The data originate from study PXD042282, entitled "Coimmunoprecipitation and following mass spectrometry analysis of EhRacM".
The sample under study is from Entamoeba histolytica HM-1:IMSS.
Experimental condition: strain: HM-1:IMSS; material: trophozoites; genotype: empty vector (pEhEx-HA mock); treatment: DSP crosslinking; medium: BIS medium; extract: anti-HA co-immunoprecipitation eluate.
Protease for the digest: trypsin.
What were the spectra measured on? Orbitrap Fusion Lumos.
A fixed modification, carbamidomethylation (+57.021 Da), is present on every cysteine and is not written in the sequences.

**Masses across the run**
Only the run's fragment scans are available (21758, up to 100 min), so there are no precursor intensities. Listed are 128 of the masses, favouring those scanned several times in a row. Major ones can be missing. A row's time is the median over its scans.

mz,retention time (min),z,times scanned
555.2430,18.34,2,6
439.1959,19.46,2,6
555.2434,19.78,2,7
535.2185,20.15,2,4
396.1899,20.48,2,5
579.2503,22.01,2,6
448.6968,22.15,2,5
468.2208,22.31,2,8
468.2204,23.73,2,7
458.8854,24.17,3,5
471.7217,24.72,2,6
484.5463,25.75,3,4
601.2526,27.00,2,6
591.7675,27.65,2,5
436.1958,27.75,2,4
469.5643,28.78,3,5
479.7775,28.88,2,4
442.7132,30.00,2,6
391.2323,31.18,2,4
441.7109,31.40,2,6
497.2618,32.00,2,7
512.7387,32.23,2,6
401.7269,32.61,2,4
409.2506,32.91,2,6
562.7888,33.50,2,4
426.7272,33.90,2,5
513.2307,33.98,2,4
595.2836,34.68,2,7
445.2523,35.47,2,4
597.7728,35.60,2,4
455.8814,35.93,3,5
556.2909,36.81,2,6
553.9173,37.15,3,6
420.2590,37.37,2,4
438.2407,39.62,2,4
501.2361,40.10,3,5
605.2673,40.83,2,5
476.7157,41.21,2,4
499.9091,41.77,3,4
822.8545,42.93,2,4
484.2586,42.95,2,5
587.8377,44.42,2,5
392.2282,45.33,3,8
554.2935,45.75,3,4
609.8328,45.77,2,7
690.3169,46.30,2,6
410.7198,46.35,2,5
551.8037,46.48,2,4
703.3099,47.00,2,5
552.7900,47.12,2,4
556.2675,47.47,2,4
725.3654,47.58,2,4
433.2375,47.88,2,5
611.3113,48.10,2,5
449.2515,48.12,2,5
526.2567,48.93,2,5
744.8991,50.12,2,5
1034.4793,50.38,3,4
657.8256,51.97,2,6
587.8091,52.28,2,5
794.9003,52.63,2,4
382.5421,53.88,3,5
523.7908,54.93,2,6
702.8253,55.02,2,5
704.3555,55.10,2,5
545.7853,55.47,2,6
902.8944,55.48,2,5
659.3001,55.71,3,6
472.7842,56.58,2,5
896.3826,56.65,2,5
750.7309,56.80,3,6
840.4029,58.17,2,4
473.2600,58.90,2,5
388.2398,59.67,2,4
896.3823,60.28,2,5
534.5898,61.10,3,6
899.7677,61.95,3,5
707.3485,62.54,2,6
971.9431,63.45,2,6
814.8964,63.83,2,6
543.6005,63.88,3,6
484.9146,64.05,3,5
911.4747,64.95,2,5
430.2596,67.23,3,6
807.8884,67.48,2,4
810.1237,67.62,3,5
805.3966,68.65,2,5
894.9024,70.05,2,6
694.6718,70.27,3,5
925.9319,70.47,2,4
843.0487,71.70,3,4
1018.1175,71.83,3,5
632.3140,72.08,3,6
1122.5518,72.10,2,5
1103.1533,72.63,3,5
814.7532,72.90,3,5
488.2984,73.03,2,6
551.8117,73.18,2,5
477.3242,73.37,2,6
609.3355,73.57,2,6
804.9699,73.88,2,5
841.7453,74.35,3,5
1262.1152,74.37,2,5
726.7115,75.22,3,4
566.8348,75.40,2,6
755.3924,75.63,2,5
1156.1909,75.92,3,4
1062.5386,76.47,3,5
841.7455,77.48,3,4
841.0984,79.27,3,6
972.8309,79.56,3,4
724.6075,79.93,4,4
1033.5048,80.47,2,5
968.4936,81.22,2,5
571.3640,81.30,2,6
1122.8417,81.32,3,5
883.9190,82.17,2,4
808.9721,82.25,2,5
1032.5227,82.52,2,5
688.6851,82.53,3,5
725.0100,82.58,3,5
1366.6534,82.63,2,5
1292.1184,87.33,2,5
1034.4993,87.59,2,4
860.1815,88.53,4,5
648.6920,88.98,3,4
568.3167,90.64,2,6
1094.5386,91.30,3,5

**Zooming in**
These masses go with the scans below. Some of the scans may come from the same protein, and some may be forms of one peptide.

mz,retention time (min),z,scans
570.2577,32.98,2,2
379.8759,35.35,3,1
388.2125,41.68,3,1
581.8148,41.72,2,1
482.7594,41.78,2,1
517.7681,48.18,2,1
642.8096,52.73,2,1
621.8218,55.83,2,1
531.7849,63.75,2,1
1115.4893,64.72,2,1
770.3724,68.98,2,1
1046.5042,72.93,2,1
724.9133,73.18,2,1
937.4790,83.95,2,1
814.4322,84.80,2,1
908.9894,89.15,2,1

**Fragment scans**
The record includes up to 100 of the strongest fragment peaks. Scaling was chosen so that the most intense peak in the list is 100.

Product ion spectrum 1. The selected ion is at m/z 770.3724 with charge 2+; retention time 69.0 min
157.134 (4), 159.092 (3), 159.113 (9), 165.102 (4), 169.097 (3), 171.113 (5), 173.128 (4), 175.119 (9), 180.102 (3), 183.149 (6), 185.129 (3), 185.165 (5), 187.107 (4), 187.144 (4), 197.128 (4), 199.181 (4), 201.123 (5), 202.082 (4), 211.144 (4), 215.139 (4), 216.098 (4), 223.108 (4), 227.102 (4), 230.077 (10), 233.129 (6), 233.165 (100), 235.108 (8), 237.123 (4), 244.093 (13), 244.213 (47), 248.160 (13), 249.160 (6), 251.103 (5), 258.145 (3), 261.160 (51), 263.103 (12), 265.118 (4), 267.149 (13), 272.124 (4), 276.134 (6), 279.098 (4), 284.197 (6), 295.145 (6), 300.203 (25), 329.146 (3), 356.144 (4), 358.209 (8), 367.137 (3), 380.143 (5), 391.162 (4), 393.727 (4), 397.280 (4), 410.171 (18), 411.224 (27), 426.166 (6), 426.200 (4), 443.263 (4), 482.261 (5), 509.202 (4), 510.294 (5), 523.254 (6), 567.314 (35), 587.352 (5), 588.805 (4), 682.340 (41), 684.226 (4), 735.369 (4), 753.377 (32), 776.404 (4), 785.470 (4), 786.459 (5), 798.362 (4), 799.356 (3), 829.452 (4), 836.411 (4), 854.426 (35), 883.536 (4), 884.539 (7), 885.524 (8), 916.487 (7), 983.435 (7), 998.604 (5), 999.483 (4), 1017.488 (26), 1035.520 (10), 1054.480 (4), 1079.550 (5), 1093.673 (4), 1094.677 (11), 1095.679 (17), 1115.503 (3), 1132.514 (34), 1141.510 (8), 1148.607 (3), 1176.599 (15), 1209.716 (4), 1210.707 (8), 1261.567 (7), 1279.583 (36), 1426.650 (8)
Assignments: y2 +TK at 248.160, y3 +Y at 411.224, y4 +V at 510.294, y5 +G at 567.314, y6 +N(deam) at 682.340, y7 +A at 753.377, y8 +T at 854.426, y9 +Y at 1017.488, y10 +D at 1132.514, y11 +F at 1279.583, y12 +F at 1426.650, b2 +IF at 261.160, b4 +FD at 523.254, y7-H2O at 735.369, y8-H2O at 836.411, y9-H2O at 999.483, y11-H2O at 1261.567, a2 at 233.165, int. FD-CO at 235.108, int. YT-CO at 237.123, int. AN(deam)G at 244.093, int. DY-CO at 251.103, int. FD at 263.103, int. YT at 265.118, int. FF-CO at 267.149, int. N(deam)GV at 272.124, int. DY at 279.098, int. FF at 295.145, int. DYT at 380.143, int. FFD at 410.171, int. FDY at 426.166
Ranked matches:
* IFFDYTAN(deam)GVYTK, probability 99%
From: Molybdenum cofactor sulfurase putative (EHI_194600, C4LZX1)

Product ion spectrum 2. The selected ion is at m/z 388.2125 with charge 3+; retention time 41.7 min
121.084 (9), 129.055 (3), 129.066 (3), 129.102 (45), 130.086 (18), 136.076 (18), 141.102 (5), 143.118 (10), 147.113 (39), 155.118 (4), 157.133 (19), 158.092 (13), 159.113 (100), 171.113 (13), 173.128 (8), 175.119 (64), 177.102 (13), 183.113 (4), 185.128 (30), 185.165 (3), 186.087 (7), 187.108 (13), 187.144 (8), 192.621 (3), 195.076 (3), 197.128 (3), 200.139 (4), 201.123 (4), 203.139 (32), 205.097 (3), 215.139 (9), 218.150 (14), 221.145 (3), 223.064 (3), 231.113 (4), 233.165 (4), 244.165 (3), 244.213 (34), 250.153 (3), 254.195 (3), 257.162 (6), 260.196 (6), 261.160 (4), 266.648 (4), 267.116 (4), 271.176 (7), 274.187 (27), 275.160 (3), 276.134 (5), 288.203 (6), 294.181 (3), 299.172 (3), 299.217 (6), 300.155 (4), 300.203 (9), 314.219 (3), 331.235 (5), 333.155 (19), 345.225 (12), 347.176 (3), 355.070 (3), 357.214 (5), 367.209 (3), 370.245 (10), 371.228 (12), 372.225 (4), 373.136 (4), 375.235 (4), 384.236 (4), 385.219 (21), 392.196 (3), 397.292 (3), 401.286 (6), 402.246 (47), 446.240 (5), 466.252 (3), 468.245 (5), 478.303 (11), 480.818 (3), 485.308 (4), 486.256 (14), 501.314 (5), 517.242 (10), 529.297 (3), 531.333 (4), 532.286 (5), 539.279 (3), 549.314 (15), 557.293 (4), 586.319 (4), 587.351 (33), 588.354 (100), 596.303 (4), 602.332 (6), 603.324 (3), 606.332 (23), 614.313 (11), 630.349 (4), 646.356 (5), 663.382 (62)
Assignments: y1 +R at 175.119, y2 +V at 274.187, y3 +Q at 402.246, y4 +F at 549.314, y4++ at 275.160, y5 +G at 606.332, b3 +KLD at 357.214, b4 +E at 486.256, b5 +A at 557.293, b6 +G at 614.313, y1-NH3 at 158.092, y2-NH3 at 257.162, y3-H2O at 384.236, y3-NH3 at 385.219, y4-NH3 at 532.286, y4-NH3++ at 266.648, b4-H2O at 468.245, b5-H2O at 539.279, b6-H2O at 596.303, a5 at 529.297, a6 at 586.319, int. AGF at 276.134, int. GFQ at 333.155, int. DEAG at 373.136
Ranked matches:
* KLDEAGFQVR, probability 99%
From: Molybdenum cofactor sulfurase putative (EHI_194600, C4LZX1)
Looks chimeric with: LGQFIAK [z=2] - y1 at 147.113, b2 at 171.113, y2 at 218.150, b3 at 299.172, y3 at 331.235, b4 at 446.240, y4 at 478.303, y6 at 663.382

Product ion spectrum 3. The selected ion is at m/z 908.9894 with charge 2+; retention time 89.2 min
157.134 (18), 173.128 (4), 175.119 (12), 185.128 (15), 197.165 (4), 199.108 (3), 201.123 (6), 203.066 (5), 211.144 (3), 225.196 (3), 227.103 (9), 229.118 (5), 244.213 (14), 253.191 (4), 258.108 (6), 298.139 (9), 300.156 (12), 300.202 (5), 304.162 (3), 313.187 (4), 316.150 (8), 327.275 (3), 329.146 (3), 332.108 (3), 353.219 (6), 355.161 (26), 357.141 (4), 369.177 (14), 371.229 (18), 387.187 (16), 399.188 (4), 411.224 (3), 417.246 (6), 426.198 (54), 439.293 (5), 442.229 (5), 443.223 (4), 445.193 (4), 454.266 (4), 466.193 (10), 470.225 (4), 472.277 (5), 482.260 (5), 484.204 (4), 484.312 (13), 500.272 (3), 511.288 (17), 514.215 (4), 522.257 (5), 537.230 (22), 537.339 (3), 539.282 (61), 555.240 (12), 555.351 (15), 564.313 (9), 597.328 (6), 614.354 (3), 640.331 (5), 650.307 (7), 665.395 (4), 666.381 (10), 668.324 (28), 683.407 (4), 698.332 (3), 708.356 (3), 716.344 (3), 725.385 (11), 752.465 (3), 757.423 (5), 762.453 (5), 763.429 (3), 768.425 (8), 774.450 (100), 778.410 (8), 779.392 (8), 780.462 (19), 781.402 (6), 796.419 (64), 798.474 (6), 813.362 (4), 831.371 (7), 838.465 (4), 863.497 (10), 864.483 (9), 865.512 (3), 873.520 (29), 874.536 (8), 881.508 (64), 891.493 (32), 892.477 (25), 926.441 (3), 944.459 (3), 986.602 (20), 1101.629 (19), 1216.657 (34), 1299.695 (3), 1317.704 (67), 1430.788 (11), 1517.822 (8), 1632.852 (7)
Assignments: y1 +R at 175.119, y2 +E at 304.162, y3 +L at 417.246, y4 +F at 564.313, y6 +PI at 774.450, y7 +V at 873.520, y8 +L at 986.602, y9 +D at 1101.629, y10 +D at 1216.657, y11 +T at 1317.704, y12 +L at 1430.788, y13 +S at 1517.822, y14 +D at 1632.852, b2 +AL at 185.128, b3 +D at 300.156, b4 +S at 387.187, b5 +L at 500.272, b7 +TD at 716.344, b8 +D at 831.371, b9 +L at 944.459, y6-NH3 at 757.423, y11-H2O at 1299.695, b4-H2O at 369.177, b5-H2O at 482.260, b7-H2O at 698.332, b8-H2O at 813.362, b9-H2O at 926.441, a2 at 157.134, a5 at 472.277, int. LDS-H2O at 298.139, int. LDS at 316.150, int. TDD at 332.108, int. LTDD at 445.193
Ranked matches:
* ALDSLTDDLVPIFLER, probability 99%
From: Uncharacterized protein (EHI_013020, C4LX73)

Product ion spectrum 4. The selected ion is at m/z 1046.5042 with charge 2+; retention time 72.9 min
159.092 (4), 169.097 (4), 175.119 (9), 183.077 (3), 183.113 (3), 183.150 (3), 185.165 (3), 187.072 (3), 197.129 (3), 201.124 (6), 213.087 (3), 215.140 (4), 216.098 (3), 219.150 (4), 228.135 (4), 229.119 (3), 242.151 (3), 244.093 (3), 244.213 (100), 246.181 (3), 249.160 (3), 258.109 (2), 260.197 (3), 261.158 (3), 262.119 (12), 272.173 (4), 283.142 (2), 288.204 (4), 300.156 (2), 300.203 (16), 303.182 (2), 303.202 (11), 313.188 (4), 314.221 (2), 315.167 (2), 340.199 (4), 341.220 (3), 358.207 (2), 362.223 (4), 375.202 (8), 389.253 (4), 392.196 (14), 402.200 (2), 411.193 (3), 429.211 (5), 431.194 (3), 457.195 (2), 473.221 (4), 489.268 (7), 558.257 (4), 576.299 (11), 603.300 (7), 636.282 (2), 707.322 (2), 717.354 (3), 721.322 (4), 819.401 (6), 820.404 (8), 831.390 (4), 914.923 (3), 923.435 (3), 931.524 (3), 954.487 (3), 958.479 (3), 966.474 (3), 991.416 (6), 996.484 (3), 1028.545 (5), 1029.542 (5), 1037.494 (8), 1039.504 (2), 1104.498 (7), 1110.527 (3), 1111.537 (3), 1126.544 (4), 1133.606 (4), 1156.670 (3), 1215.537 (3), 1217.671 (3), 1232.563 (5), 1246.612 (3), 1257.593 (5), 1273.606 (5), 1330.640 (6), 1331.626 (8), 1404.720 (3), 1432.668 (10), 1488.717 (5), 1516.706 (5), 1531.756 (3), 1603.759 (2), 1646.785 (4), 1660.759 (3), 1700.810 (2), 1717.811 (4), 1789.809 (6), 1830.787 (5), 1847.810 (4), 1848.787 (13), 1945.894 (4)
Assignments: y5 at 603.300, y6 +N at 717.354, y7 +N at 831.390, y8 +C at 991.416, y9 +L at 1104.498, y10 +Q at 1232.563, y11 +V at 1331.626, y12 +T at 1432.668, y13 +V at 1531.756, y14 +D at 1646.785, y15 +A at 1717.811, b2 +FN at 262.119, b3 +L at 375.202, b17 at 1945.894, y10-NH3 at 1215.537, b4-NH3 at 429.211, precursor-H2O++ at 1037.494
Ranked matches:
* FNLADVTVQLCNNPTEEK, probability 99%
From: Uncharacterized protein (EHI_013020, C4LX73)

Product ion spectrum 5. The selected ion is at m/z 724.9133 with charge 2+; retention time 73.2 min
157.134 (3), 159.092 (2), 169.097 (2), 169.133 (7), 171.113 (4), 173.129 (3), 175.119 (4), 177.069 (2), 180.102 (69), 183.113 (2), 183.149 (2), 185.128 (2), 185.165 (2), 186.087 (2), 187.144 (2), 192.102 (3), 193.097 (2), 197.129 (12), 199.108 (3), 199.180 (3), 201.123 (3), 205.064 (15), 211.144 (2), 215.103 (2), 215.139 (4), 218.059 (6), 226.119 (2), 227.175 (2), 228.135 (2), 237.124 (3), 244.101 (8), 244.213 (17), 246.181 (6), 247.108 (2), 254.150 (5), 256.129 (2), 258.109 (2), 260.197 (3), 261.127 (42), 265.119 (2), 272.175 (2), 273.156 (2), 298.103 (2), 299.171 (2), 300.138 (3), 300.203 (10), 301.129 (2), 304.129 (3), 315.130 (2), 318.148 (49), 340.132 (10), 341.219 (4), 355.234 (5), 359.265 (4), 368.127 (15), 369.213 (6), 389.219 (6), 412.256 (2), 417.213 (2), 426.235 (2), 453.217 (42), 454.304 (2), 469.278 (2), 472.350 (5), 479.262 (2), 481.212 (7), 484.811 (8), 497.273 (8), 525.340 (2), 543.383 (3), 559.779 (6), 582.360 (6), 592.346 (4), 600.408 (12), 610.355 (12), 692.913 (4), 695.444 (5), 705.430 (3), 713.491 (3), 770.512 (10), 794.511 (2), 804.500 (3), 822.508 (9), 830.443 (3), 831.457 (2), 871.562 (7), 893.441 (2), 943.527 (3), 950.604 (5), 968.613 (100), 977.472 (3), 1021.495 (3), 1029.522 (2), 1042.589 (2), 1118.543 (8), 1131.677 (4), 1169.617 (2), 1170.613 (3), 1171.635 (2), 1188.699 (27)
Assignments: y2 +VK at 246.181, y3 +L at 359.265, y4 +L at 472.350, y5 +A at 543.383, y6 +G at 600.408, y7 +I at 713.491, y8 +G at 770.512, y9 +T at 871.562, y10 +P at 968.613, y10++ at 484.811, y11 +Y at 1131.677, y12 +G at 1188.699, b2 +IM(ox) at 261.127, b3 +G at 318.148, b4 +Y at 481.212, b10 at 977.472, y10-H2O at 950.604, b2-CH4SO at 197.129, b3-CH4SO at 254.150, b3-H2O at 300.138, b4-CH4SO at 417.213, a4 at 453.217, precursor-CH4SO++ at 692.913, int. AL-CO at 157.134, int. GI at 171.113, int. M(ox)G-CO at 177.069, int. AL at 185.128, int. PT at 199.108, int. LL-CO at 199.180, int. M(ox)G at 205.064, int. LL at 227.175, int. GIG at 228.135, int. PTG at 256.129, int. GIGA at 299.171, int. IGAL at 355.234, int. M(ox)GY at 368.127, int. PTGI at 369.213, int. PTGIG at 426.235, int. PTGIGA at 497.273
Ranked matches:
* IM(ox)GYPTGIGALLVK, probability 99%
From: Molybdenum cofactor sulfurase putative (EHI_194600, C4LZX1)

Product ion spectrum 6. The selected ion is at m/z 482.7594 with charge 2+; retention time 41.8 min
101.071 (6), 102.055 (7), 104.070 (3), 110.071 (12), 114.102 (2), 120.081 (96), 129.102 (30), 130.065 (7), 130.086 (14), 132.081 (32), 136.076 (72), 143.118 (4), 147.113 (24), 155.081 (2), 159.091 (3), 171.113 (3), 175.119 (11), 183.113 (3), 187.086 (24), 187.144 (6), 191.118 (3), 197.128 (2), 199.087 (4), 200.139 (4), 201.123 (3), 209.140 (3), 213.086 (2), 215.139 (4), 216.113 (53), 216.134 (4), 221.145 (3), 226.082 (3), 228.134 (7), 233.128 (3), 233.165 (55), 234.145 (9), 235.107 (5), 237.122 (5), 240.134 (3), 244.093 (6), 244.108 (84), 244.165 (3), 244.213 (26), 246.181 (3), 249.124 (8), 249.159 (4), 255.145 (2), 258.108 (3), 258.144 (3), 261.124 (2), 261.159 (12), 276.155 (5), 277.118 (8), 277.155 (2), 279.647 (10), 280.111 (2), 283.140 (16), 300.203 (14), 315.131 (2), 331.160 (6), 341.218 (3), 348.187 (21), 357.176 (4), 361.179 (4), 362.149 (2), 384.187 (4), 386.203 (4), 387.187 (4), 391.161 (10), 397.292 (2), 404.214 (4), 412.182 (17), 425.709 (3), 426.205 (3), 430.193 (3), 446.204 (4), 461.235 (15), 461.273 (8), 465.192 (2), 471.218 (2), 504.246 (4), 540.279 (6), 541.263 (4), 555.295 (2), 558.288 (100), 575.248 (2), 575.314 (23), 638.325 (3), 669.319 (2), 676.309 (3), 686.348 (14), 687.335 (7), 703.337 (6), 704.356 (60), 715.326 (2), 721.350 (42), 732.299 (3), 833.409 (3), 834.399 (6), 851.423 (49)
Assignments: y1 +K at 147.113, y2 +S at 234.145, y3 +N at 348.187, y4 +L at 461.273, y5 +N at 575.314, y6 +E at 704.356, y7 +F at 851.423, b2 +IF at 261.159, b4 +EN at 504.246, y1-H2O at 129.102, y1-NH3 at 130.086, y2-H2O at 216.134, y3-NH3 at 331.160, y5-NH3 at 558.288, y5-NH3++ at 279.647, y6-H2O at 686.348, y6-NH3 at 687.335, y7-H2O at 833.409, y7-NH3 at 834.399, a2 at 233.165, int. NL-CO at 200.139, int. EN-H2O at 226.082, int. NL at 228.134, int. EN at 244.093, int. FE-CO at 249.124, int. FE at 277.118, int. ENL at 357.176, int. FEN at 391.161, int. ENLN at 471.218, immonium E at 102.055, immonium F at 120.081
Ranked matches:
* IFENLNSK, probability 99%
From: Molybdenum cofactor sulfurase putative (EHI_194600, C4LZX1)

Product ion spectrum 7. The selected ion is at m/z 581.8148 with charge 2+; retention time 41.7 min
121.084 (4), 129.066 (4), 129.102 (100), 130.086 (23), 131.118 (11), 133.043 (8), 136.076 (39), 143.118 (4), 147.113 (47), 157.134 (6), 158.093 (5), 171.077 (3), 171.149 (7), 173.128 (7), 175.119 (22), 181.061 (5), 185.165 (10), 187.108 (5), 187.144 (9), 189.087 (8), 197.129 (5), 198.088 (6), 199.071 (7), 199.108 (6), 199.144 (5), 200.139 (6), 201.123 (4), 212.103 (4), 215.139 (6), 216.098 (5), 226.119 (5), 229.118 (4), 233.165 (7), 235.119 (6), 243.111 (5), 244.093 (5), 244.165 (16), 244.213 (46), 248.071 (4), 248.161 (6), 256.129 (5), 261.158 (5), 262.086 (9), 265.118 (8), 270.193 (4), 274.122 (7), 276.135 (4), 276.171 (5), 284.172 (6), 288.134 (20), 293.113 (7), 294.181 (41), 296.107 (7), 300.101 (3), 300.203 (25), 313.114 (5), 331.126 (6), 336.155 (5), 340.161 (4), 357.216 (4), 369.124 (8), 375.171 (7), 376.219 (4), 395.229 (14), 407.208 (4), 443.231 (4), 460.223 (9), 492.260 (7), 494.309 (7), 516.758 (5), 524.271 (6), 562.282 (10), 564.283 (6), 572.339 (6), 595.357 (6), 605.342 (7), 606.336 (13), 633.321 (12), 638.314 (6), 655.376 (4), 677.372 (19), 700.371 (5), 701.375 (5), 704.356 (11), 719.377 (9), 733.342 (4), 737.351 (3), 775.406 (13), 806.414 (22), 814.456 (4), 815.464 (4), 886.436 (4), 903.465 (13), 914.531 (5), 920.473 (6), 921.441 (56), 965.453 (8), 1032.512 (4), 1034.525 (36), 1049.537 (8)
The same neutral mass as scan 2, at another charge and at about the same time. Recurring here: that scan's b3, y1 and y5.
Assignments: y1 +R at 175.119, y5 at 606.336, y6 +A at 677.372, y7 +E at 806.414, y8 +D at 921.441, y9 +L at 1034.525, b3 +KLD at 357.216, y1-NH3 at 158.093
Ranked matches:
* KLDEAGFQVR, probability 99%
From: Molybdenum cofactor sulfurase putative (EHI_194600, C4LZX1)

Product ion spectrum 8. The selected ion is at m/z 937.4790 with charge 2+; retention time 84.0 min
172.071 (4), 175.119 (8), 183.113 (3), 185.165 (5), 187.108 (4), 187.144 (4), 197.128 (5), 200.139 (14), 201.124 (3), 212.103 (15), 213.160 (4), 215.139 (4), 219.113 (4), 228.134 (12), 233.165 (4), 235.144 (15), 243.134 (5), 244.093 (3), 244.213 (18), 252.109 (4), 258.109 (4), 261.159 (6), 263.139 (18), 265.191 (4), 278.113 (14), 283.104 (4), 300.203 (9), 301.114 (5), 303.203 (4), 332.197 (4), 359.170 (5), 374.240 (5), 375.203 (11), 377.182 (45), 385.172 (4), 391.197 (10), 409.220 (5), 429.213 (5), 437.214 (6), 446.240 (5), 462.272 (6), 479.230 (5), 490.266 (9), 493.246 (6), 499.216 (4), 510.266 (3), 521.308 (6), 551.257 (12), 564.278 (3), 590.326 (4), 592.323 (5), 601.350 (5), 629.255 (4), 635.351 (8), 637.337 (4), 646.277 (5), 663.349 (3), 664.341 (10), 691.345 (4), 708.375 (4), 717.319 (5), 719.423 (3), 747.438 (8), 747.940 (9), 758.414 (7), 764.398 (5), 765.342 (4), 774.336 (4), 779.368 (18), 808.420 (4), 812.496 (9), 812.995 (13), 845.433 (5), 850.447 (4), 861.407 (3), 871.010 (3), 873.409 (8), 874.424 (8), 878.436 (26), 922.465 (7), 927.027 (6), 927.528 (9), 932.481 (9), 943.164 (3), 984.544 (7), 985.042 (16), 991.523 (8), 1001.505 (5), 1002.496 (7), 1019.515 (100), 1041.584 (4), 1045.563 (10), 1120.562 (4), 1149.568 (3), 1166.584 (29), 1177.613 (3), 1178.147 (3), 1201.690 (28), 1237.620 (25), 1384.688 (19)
Assignments: y3 +GVK at 303.203, y4 +A at 374.240, y5 +F at 521.308, y6 +N at 635.351, y7 +E at 764.398, y9 +GT at 922.465, y10 +P at 1019.515, y10++ at 510.266, y11 +F at 1166.584, y12 +A at 1237.620, y13 +F at 1384.688, b2 +VY at 263.139, b3 +N at 377.182, b4 +L at 490.266, b5 +F at 637.337, b6 +A at 708.375, y10-H2O at 1001.505, y10-NH3 at 1002.496, y11-NH3 at 1149.568, b3-H2O at 359.170, b6-NH3 at 691.345, a2 at 235.144, a4 at 462.272, int. AGV at 228.134, int. LFA at 332.197, int. NLF at 375.203, int. PGTE at 385.172, int. YNL at 391.197, int. NLFA at 446.240, int. PGTEN at 499.216
Ranked matches:
* VYNLFAFPGTENFAGVK, probability 99%
From: Molybdenum cofactor sulfurase putative (EHI_194600, C4LZX1)

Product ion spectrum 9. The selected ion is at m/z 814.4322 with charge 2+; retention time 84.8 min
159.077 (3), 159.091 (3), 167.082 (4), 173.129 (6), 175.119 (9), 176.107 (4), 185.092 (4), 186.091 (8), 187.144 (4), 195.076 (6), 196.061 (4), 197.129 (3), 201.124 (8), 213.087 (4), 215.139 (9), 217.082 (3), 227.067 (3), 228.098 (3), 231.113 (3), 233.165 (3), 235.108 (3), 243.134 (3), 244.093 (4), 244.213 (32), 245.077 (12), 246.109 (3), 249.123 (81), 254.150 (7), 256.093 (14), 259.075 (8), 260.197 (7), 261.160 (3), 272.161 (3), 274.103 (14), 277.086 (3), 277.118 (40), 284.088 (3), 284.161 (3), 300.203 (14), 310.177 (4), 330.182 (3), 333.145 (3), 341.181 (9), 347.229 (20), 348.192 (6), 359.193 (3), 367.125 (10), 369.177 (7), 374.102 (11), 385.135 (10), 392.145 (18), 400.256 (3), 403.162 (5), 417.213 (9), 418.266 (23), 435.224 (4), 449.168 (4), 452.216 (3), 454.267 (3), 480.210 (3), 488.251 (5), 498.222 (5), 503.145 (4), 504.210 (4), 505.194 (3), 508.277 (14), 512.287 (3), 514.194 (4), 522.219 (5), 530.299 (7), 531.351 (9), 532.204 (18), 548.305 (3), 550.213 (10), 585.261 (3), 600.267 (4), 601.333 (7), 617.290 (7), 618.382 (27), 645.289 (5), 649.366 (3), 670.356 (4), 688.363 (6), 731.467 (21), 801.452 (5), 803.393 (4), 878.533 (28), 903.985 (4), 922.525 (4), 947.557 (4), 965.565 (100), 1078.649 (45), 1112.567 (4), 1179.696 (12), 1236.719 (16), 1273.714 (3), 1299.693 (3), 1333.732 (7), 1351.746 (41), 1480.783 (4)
Assignments: y2 +LK at 260.197, y3 +S at 347.229, y4 +A at 418.266, y5 +I at 531.351, y6 +S at 618.382, y7 +L at 731.467, y8 +F at 878.533, y9 +S at 965.565, y10 +I at 1078.649, y11 +T at 1179.696, y12 +G at 1236.719, y13 +D at 1351.746, y14 +E at 1480.783, b2 +FE at 277.118, b3 +D at 392.145, b4 +G at 449.168, b5 +T at 550.213, y4-H2O at 400.256, y9-H2O at 947.557, y13-H2O at 1333.732, b5-H2O at 532.204, b6-H2O at 645.289, a2 at 249.123, a5 at 522.219, int. GT at 159.077, int. IS-CO at 173.129, int. TI-CO at 187.144, int. TI-H2O at 197.129, int. IS at 201.124, int. TI at 215.139, int. ED-CO at 217.082, int. ED-H2O at 227.067, int. FL-CO at 233.165, int. SF at 235.108, int. ED at 245.077, int. GTI-H2O at 254.150, int. DGT-H2O at 256.093, int. FL at 261.160, int. GTI at 272.161, int. DGT at 274.103, int. ISF-H2O at 330.182, int. ISF at 348.192, int. GTIS at 359.193, int. SFLS at 435.224
Ranked matches:
* FEDGTISFLSIASLK, probability 99%
From: Molybdenum cofactor sulfurase putative (EHI_194600, C4LZX1)

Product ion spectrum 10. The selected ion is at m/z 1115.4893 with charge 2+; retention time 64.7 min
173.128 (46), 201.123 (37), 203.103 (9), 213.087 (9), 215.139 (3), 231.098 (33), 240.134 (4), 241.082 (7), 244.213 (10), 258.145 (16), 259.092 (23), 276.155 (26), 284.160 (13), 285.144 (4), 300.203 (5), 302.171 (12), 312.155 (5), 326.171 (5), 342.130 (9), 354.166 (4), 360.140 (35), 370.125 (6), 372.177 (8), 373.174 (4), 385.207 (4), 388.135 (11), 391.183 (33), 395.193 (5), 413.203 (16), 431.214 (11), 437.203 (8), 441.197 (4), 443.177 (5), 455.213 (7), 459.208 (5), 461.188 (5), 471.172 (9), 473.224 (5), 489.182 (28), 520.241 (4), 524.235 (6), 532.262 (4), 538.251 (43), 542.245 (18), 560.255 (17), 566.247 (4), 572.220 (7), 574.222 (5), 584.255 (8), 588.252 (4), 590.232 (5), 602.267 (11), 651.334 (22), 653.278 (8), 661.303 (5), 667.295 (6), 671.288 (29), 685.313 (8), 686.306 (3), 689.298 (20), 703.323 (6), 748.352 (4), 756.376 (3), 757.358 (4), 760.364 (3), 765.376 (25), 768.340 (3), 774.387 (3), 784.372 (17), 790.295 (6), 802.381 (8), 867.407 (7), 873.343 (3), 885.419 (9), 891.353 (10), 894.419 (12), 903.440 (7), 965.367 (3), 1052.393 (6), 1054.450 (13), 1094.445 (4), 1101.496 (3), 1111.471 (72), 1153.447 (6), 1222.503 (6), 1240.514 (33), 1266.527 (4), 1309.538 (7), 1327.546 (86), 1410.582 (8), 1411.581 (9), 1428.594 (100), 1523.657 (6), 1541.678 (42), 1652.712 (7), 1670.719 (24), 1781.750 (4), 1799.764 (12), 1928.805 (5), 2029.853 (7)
Assignments: y2 +EK at 276.155, y3 +D at 391.183, y4 +F at 538.251, y5 +L at 651.334, y6 +N at 765.376, y7 +E at 894.419, y8 +C at 1054.450, y9 +G at 1111.471, y10 +E at 1240.514, y11 +S at 1327.546, y12 +T at 1428.594, y13 +L at 1541.678, y14 +E at 1670.719, y15 +E at 1799.764, y16 +E at 1928.805, y17 +T at 2029.853, b2 +TV at 201.123, b3 +T at 302.171, b4 +E at 431.214, b5 +E at 560.255, b6 +E at 689.298, b7 +L at 802.381, y2-H2O at 258.145, y3-H2O at 373.174, y4-H2O at 520.241, y6-NH3 at 748.352, y9-NH3 at 1094.445, y10-H2O at 1222.503, y11-H2O at 1309.538, y12-H2O at 1410.582, y13-H2O at 1523.657, y14-H2O at 1652.712, y15-H2O at 1781.750, b3-H2O at 284.160, b4-H2O at 413.203, b5-H2O at 542.245, b6-H2O at 671.288, b7-H2O at 784.372, b8-H2O at 885.419, b10-H2O at 1101.496, a2 at 173.128, a5 at 532.262, a6 at 661.303, a7 at 774.387, int. TE-CO at 203.103, int. TE-H2O at 213.087, int. LT at 215.139, int. TE at 231.098, int. EE-H2O at 241.082, int. EE at 259.092, int. TEE-H2O at 342.130, int. EEL-H2O at 354.166, int. TEE at 360.140, int. EEE-H2O at 370.125, int. EEL at 372.177, int. EEE at 388.135, int. VTEE at 459.208, int. EELT at 473.224, int. TEEE at 489.182, y12-H2O isotope at 1411.581
Ranked matches:
* TVTEEELTSEGCENLFDEK, probability 99%
From: Molybdenum cofactor sulfurase putative (EHI_194600, C4LZX1)

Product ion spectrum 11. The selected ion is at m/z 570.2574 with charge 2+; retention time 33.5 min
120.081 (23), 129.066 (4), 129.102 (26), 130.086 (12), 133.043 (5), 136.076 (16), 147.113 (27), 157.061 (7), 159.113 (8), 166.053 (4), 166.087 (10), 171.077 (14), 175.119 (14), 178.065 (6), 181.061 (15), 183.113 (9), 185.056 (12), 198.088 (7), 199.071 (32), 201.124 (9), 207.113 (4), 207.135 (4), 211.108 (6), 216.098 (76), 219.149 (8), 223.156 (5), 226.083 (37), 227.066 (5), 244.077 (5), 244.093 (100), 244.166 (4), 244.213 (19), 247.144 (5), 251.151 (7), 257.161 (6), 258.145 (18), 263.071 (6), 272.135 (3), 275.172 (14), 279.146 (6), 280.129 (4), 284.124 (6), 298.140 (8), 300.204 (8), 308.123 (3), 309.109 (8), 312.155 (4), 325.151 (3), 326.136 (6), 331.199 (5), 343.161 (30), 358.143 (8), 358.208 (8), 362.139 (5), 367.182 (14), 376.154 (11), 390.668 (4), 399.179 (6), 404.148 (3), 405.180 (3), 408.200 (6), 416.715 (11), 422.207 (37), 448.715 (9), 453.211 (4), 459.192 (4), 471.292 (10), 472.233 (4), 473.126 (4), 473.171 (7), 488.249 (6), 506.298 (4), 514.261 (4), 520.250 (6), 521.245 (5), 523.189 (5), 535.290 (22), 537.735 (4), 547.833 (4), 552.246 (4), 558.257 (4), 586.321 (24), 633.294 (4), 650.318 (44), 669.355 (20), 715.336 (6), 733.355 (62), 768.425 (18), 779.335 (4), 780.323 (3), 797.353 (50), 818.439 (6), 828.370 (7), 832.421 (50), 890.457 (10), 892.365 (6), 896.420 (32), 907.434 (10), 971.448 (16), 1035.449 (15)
Assignments: y1 +K at 147.113, y2 +Q at 275.172, y3 +M(ox) at 422.207, y4 +L at 535.290, y5 +D at 650.318, y6 +M(ox) at 797.353, y6++ at 399.179, y7 +V at 896.420, y7++ at 448.715, b2 +NE at 244.093, b3 +V at 343.161, y1-H2O at 129.102, y1-NH3 at 130.086, y2-H2O at 257.161, y2-NH3 at 258.145, y3-CH4SO at 358.208, y3-NH3 at 405.180, y4-CH4SO at 471.292, y5-CH4SO at 586.321, y5-NH3 at 633.294, y6-CH4SO at 733.355, y6-NH3 at 780.323, y6-CH4SO++ at 367.182, y6-NH3++ at 390.668, y7-CH4SO at 832.421, y7-CH4SO++ at 416.715, b2-H2O at 226.083, b2-NH3 at 227.066, b3-H2O at 325.151, b3-NH3 at 326.136, b4-NH3 at 473.171, a2 at 216.098, int. M(ox)D at 263.071, int. EVM(ox)-H2O at 358.143, int. VM(ox)D at 362.139, int. EVM(ox) at 376.154, int. M(ox)DLM(ox) at 523.189
Ranked matches:
* NEVM(ox)DLM(ox)QK, probability 99%
From: Molybdenum cofactor sulfurase putative (EHI_194600, C4LZX1)

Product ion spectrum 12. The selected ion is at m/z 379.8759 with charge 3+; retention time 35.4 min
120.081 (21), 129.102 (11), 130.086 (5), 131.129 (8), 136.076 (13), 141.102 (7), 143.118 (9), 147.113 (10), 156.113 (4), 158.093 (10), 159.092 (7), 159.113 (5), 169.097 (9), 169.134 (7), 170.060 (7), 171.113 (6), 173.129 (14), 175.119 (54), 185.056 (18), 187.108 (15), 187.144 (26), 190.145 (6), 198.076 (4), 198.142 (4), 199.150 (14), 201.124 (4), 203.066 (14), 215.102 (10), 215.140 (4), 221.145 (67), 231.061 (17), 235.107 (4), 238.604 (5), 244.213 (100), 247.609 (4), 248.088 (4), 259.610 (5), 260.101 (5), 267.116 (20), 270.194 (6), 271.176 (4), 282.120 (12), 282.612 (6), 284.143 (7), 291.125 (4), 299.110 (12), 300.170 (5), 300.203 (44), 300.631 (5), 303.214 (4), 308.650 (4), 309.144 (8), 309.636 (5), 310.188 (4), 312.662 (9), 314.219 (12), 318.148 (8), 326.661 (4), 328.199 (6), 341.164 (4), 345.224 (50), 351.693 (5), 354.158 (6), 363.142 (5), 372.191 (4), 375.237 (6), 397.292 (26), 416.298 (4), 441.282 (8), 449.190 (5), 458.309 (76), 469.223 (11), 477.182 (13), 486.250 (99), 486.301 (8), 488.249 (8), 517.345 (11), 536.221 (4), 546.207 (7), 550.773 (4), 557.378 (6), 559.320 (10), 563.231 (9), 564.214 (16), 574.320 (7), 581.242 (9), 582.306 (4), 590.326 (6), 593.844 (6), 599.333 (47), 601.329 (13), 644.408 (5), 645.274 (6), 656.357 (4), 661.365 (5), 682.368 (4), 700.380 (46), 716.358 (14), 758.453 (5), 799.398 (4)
Assignments: y1 +R at 175.119, y3 +GI at 345.224, y4 +L at 458.309, y5 +V at 557.378, y6 +S at 644.408, y7 +N at 758.453, b4++ at 247.609, b5 +S at 581.242, b5++ at 291.125, y1-NH3 at 158.093, y2-H2O at 270.194, y2-NH3 at 271.176, y3-NH3 at 328.199, y4-NH3 at 441.282, y4-NH3++ at 221.145, b3-NH3 at 363.142, b4-NH3 at 477.182, b4-H2O++ at 238.604, b5-H2O at 563.231, b5-NH3 at 564.214, b5-H2O++ at 282.120, b5-NH3++ at 282.612
Ranked matches:
* QNHNSVLGIR, probability 99%
From: Molybdenum cofactor sulfurase putative (EHI_194600, C4LZX1)

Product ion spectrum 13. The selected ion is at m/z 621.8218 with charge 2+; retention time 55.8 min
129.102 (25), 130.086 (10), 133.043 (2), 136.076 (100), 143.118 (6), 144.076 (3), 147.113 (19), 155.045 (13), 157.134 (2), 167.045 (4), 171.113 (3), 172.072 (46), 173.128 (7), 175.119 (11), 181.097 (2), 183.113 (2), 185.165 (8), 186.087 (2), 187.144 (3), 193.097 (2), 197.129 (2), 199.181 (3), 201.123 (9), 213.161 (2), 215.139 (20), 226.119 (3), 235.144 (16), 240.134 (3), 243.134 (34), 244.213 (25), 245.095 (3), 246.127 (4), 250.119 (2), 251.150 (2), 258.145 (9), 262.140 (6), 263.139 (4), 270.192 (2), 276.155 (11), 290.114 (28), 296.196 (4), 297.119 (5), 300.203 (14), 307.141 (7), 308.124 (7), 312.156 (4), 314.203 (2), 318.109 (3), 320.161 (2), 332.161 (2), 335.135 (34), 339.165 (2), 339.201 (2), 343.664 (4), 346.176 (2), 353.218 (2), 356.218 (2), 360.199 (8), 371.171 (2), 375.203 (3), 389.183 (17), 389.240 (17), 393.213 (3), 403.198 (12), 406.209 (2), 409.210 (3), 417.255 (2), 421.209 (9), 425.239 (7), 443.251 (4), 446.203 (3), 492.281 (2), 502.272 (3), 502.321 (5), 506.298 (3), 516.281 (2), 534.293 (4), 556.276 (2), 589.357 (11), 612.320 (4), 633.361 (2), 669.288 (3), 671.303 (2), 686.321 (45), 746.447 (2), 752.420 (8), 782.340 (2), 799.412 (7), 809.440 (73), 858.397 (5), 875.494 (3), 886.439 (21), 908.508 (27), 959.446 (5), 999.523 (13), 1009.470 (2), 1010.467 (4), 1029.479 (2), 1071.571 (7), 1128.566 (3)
Assignments: y1 +K at 147.113, y2 +E at 276.155, y3 +I at 389.240, y4 +I at 502.321, y5 +S at 589.357, y6 +Y at 752.420, y7 +G at 809.440, y8 +V at 908.508, y9 +Y at 1071.571, b2 +GN at 172.072, b3 +Y at 335.135, y1-H2O at 129.102, y1-NH3 at 130.086, y2-H2O at 258.145, b2-NH3 at 155.045, b3-NH3 at 318.109, a2 at 144.076, a3 at 307.141, int. SI-CO at 173.128, int. SI-H2O at 183.113, int. SI at 201.123, int. IE-CO at 215.139, int. YV-CO at 235.144, int. IE at 243.134, int. YV at 263.139, int. GYS-H2O at 290.114, int. GYS at 308.124, int. YVG at 320.161, int. IIE at 356.218, int. GYSI at 421.209, int. SIIE at 443.251, immonium Y at 136.076
Ranked matches:
* GNYVGYSIIEK, probability 99%
From: Molybdenum cofactor sulfurase putative (EHI_194600, C4LZX1)

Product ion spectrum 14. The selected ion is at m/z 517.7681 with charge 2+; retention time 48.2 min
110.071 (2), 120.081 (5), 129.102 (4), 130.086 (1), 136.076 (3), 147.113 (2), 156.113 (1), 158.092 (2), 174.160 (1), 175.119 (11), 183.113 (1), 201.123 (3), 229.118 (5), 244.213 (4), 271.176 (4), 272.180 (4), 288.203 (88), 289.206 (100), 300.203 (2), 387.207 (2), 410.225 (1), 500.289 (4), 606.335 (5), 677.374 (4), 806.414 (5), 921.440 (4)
Against scan 7, the neutral mass is about 128.09 Da lighter. The peaks in common include scan 7's y1, y5, y6, y7 and y8. Shifted by that mass: that scan's b3 to 229.118 (b2 here).
Assignments: y1 +R at 175.119, y5 at 606.335, y6 +A at 677.374, y7 +E at 806.414, y8 +D at 921.440, b2 +LD at 229.118, y1-NH3 at 158.092, a2 at 201.123, immonium F at 120.081
Ranked matches:
* LDEAGFQVR, probability 99%
From: Molybdenum cofactor sulfurase putative (EHI_194600, C4LZX1)

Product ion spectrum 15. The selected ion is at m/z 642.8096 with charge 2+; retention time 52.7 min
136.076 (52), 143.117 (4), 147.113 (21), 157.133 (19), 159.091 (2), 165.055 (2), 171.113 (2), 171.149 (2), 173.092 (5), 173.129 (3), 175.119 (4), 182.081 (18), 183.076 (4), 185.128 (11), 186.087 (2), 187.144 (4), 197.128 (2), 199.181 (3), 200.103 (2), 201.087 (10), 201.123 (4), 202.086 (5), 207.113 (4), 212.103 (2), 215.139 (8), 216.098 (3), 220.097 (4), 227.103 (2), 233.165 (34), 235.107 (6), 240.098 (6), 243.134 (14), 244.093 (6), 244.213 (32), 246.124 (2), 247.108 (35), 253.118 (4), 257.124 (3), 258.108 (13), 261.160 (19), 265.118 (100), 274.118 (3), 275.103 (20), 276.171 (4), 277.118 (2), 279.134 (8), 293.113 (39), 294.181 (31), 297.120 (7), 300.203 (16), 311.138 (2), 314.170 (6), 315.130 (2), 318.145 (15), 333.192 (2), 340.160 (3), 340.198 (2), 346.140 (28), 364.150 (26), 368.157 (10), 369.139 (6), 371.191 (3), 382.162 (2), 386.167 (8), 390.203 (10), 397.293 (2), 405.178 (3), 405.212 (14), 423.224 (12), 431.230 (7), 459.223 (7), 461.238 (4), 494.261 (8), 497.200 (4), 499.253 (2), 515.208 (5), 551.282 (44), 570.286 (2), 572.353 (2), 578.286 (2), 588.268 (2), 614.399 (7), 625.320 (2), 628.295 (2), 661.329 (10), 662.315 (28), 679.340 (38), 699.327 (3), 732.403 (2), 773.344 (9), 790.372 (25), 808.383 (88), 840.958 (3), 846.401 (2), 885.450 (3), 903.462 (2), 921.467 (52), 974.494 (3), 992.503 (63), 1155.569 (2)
Assignments: y1 +K at 147.113, y2 +F at 294.181, y3 +E at 423.224, y4 +A at 494.261, y5 +G at 551.282, y6 +Q at 679.340, y7 +E at 808.383, y8 +L at 921.467, y8++ at 461.238, y9 +A at 992.503, y10 +Y at 1155.569, y10++ at 578.286, b2 +EY at 293.113, b3 +A at 364.150, y2-H2O at 276.171, y3-H2O at 405.212, y6-H2O at 661.329, y6-NH3 at 662.315, y7-H2O at 790.372, y8-H2O at 903.462, y9-H2O at 974.494, b2-H2O at 275.103, b3-H2O at 346.140, b4-H2O at 459.223, b5-H2O at 588.268, b7-H2O at 773.344, a2 at 265.118, int. AL-CO at 157.133, int. AE-CO at 173.092, int. AE-H2O at 183.076, int. AL at 185.128, int. QG at 186.087, int. AE at 201.087, int. YA-CO at 207.113, int. LE-CO at 215.139, int. YA at 235.107, int. EQ-H2O at 240.098, int. LE at 243.134, int. QGA at 257.124, int. EQ at 258.108, int. EF at 277.118, int. EQG-H2O at 297.120, int. ALE at 314.170, int. EQG at 315.130, int. LEQ at 371.191, int. EQGA at 386.167, int. GAEF at 405.178, immonium Y at 136.076
Ranked matches:
* EYALEQGAEFK, probability 99%
From: Molybdenum cofactor sulfurase putative (EHI_194600, C4LZX1)

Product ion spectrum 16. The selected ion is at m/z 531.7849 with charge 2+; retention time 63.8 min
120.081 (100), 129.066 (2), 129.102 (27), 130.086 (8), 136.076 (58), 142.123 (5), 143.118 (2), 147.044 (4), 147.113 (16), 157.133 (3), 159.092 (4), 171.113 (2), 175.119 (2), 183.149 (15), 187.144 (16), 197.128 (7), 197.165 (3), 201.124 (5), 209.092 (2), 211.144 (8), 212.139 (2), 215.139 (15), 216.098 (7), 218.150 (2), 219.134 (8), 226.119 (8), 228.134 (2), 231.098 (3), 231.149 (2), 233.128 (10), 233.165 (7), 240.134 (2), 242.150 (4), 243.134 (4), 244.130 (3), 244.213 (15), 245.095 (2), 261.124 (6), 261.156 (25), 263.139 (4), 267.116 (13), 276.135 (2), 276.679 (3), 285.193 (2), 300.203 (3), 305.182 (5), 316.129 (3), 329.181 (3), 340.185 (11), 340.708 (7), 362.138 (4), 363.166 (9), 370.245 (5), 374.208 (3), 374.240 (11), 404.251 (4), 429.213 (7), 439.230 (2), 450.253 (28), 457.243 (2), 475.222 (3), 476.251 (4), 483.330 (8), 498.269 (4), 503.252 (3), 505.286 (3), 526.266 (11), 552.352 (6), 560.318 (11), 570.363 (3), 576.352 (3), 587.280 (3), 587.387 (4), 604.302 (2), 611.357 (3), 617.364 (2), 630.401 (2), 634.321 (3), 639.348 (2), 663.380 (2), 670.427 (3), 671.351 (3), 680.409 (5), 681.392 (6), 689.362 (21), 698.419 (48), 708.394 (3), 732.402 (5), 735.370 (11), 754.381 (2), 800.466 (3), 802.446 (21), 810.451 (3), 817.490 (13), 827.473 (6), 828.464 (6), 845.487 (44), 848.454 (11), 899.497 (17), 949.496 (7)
Assignments: y1 +K at 147.113, y2 +N at 261.156, y3 +I at 374.240, y4 +W at 560.318, y5 +E at 689.362, y6 +L at 802.446, y7 +P at 899.497, y7++ at 450.253, b2 +YP at 261.124, b3 +L at 374.208, b4 +E at 503.252, y1-H2O at 129.102, y1-NH3 at 130.086, y2-NH3 at 244.130, y5-H2O at 671.351, a2 at 233.128, int. PLE at 340.185, int. LEW at 429.213, int. PLEW at 526.266, int. PLEWI at 639.348, immonium Y at 136.076, immonium W at 159.092
Ranked matches:
* YPLEWINK, probability 99%
From: Molybdenum cofactor sulfurase putative (EHI_194600, C4LZX1)

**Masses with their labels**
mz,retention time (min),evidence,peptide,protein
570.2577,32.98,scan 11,NEVM(ox)DLM(ox)QK,Molybdenum cofactor sulfurase putative (C4LZX1)
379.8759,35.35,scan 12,QNHNSVLGIR,Molybdenum cofactor sulfurase putative (C4LZX1)
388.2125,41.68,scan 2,KLDEAGFQVR,Molybdenum cofactor sulfurase putative (C4LZX1)
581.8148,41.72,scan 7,KLDEAGFQVR,Molybdenum cofactor sulfurase putative (C4LZX1)
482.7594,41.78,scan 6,IFENLNSK,Molybdenum cofactor sulfurase putative (C4LZX1)
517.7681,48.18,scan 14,LDEAGFQVR,Molybdenum cofactor sulfurase putative (C4LZX1)
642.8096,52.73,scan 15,EYALEQGAEFK,Molybdenum cofactor sulfurase putative (C4LZX1)
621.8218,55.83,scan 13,GNYVGYSIIEK,Molybdenum cofactor sulfurase putative (C4LZX1)
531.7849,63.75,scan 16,YPLEWINK,Molybdenum cofactor sulfurase putative (C4LZX1)
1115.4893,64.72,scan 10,TVTEEELTSEGCENLFDEK,Molybdenum cofactor sulfurase putative (C4LZX1)
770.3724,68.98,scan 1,IFFDYTAN(deam)GVYTK,Molybdenum cofactor sulfurase putative (C4LZX1)
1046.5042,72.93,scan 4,FNLADVTVQLCNNPTEEK,Uncharacterized protein (C4LX73)
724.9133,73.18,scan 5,IM(ox)GYPTGIGALLVK,Molybdenum cofactor sulfurase putative (C4LZX1)
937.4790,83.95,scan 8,VYNLFAFPGTENFAGVK,Molybdenum cofactor sulfurase putative (C4LZX1)
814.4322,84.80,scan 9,FEDGTISFLSIASLK,Molybdenum cofactor sulfurase putative (C4LZX1)
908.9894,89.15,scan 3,ALDSLTDDLVPIFLER,Uncharacterized protein (C4LX73)

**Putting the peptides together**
- Scans 1, 2, 5, 6, 7, 8, 9, 10, 11, 12, 13, 14, 15 and 16: 13 peptides of Molybdenum cofactor sulfurase putative (EHI_194600, C4LZX1). These scans cover residues 87-99, 105-112, 181-220, 240-264, 308-330, 358-372 and 440-460 of its 532 residues.
- Scans 3 and 4: 2 peptides of Uncharacterized protein (EHI_013020, C4LX73). These scans cover residues 452-469 and 576-591 of its 672 residues.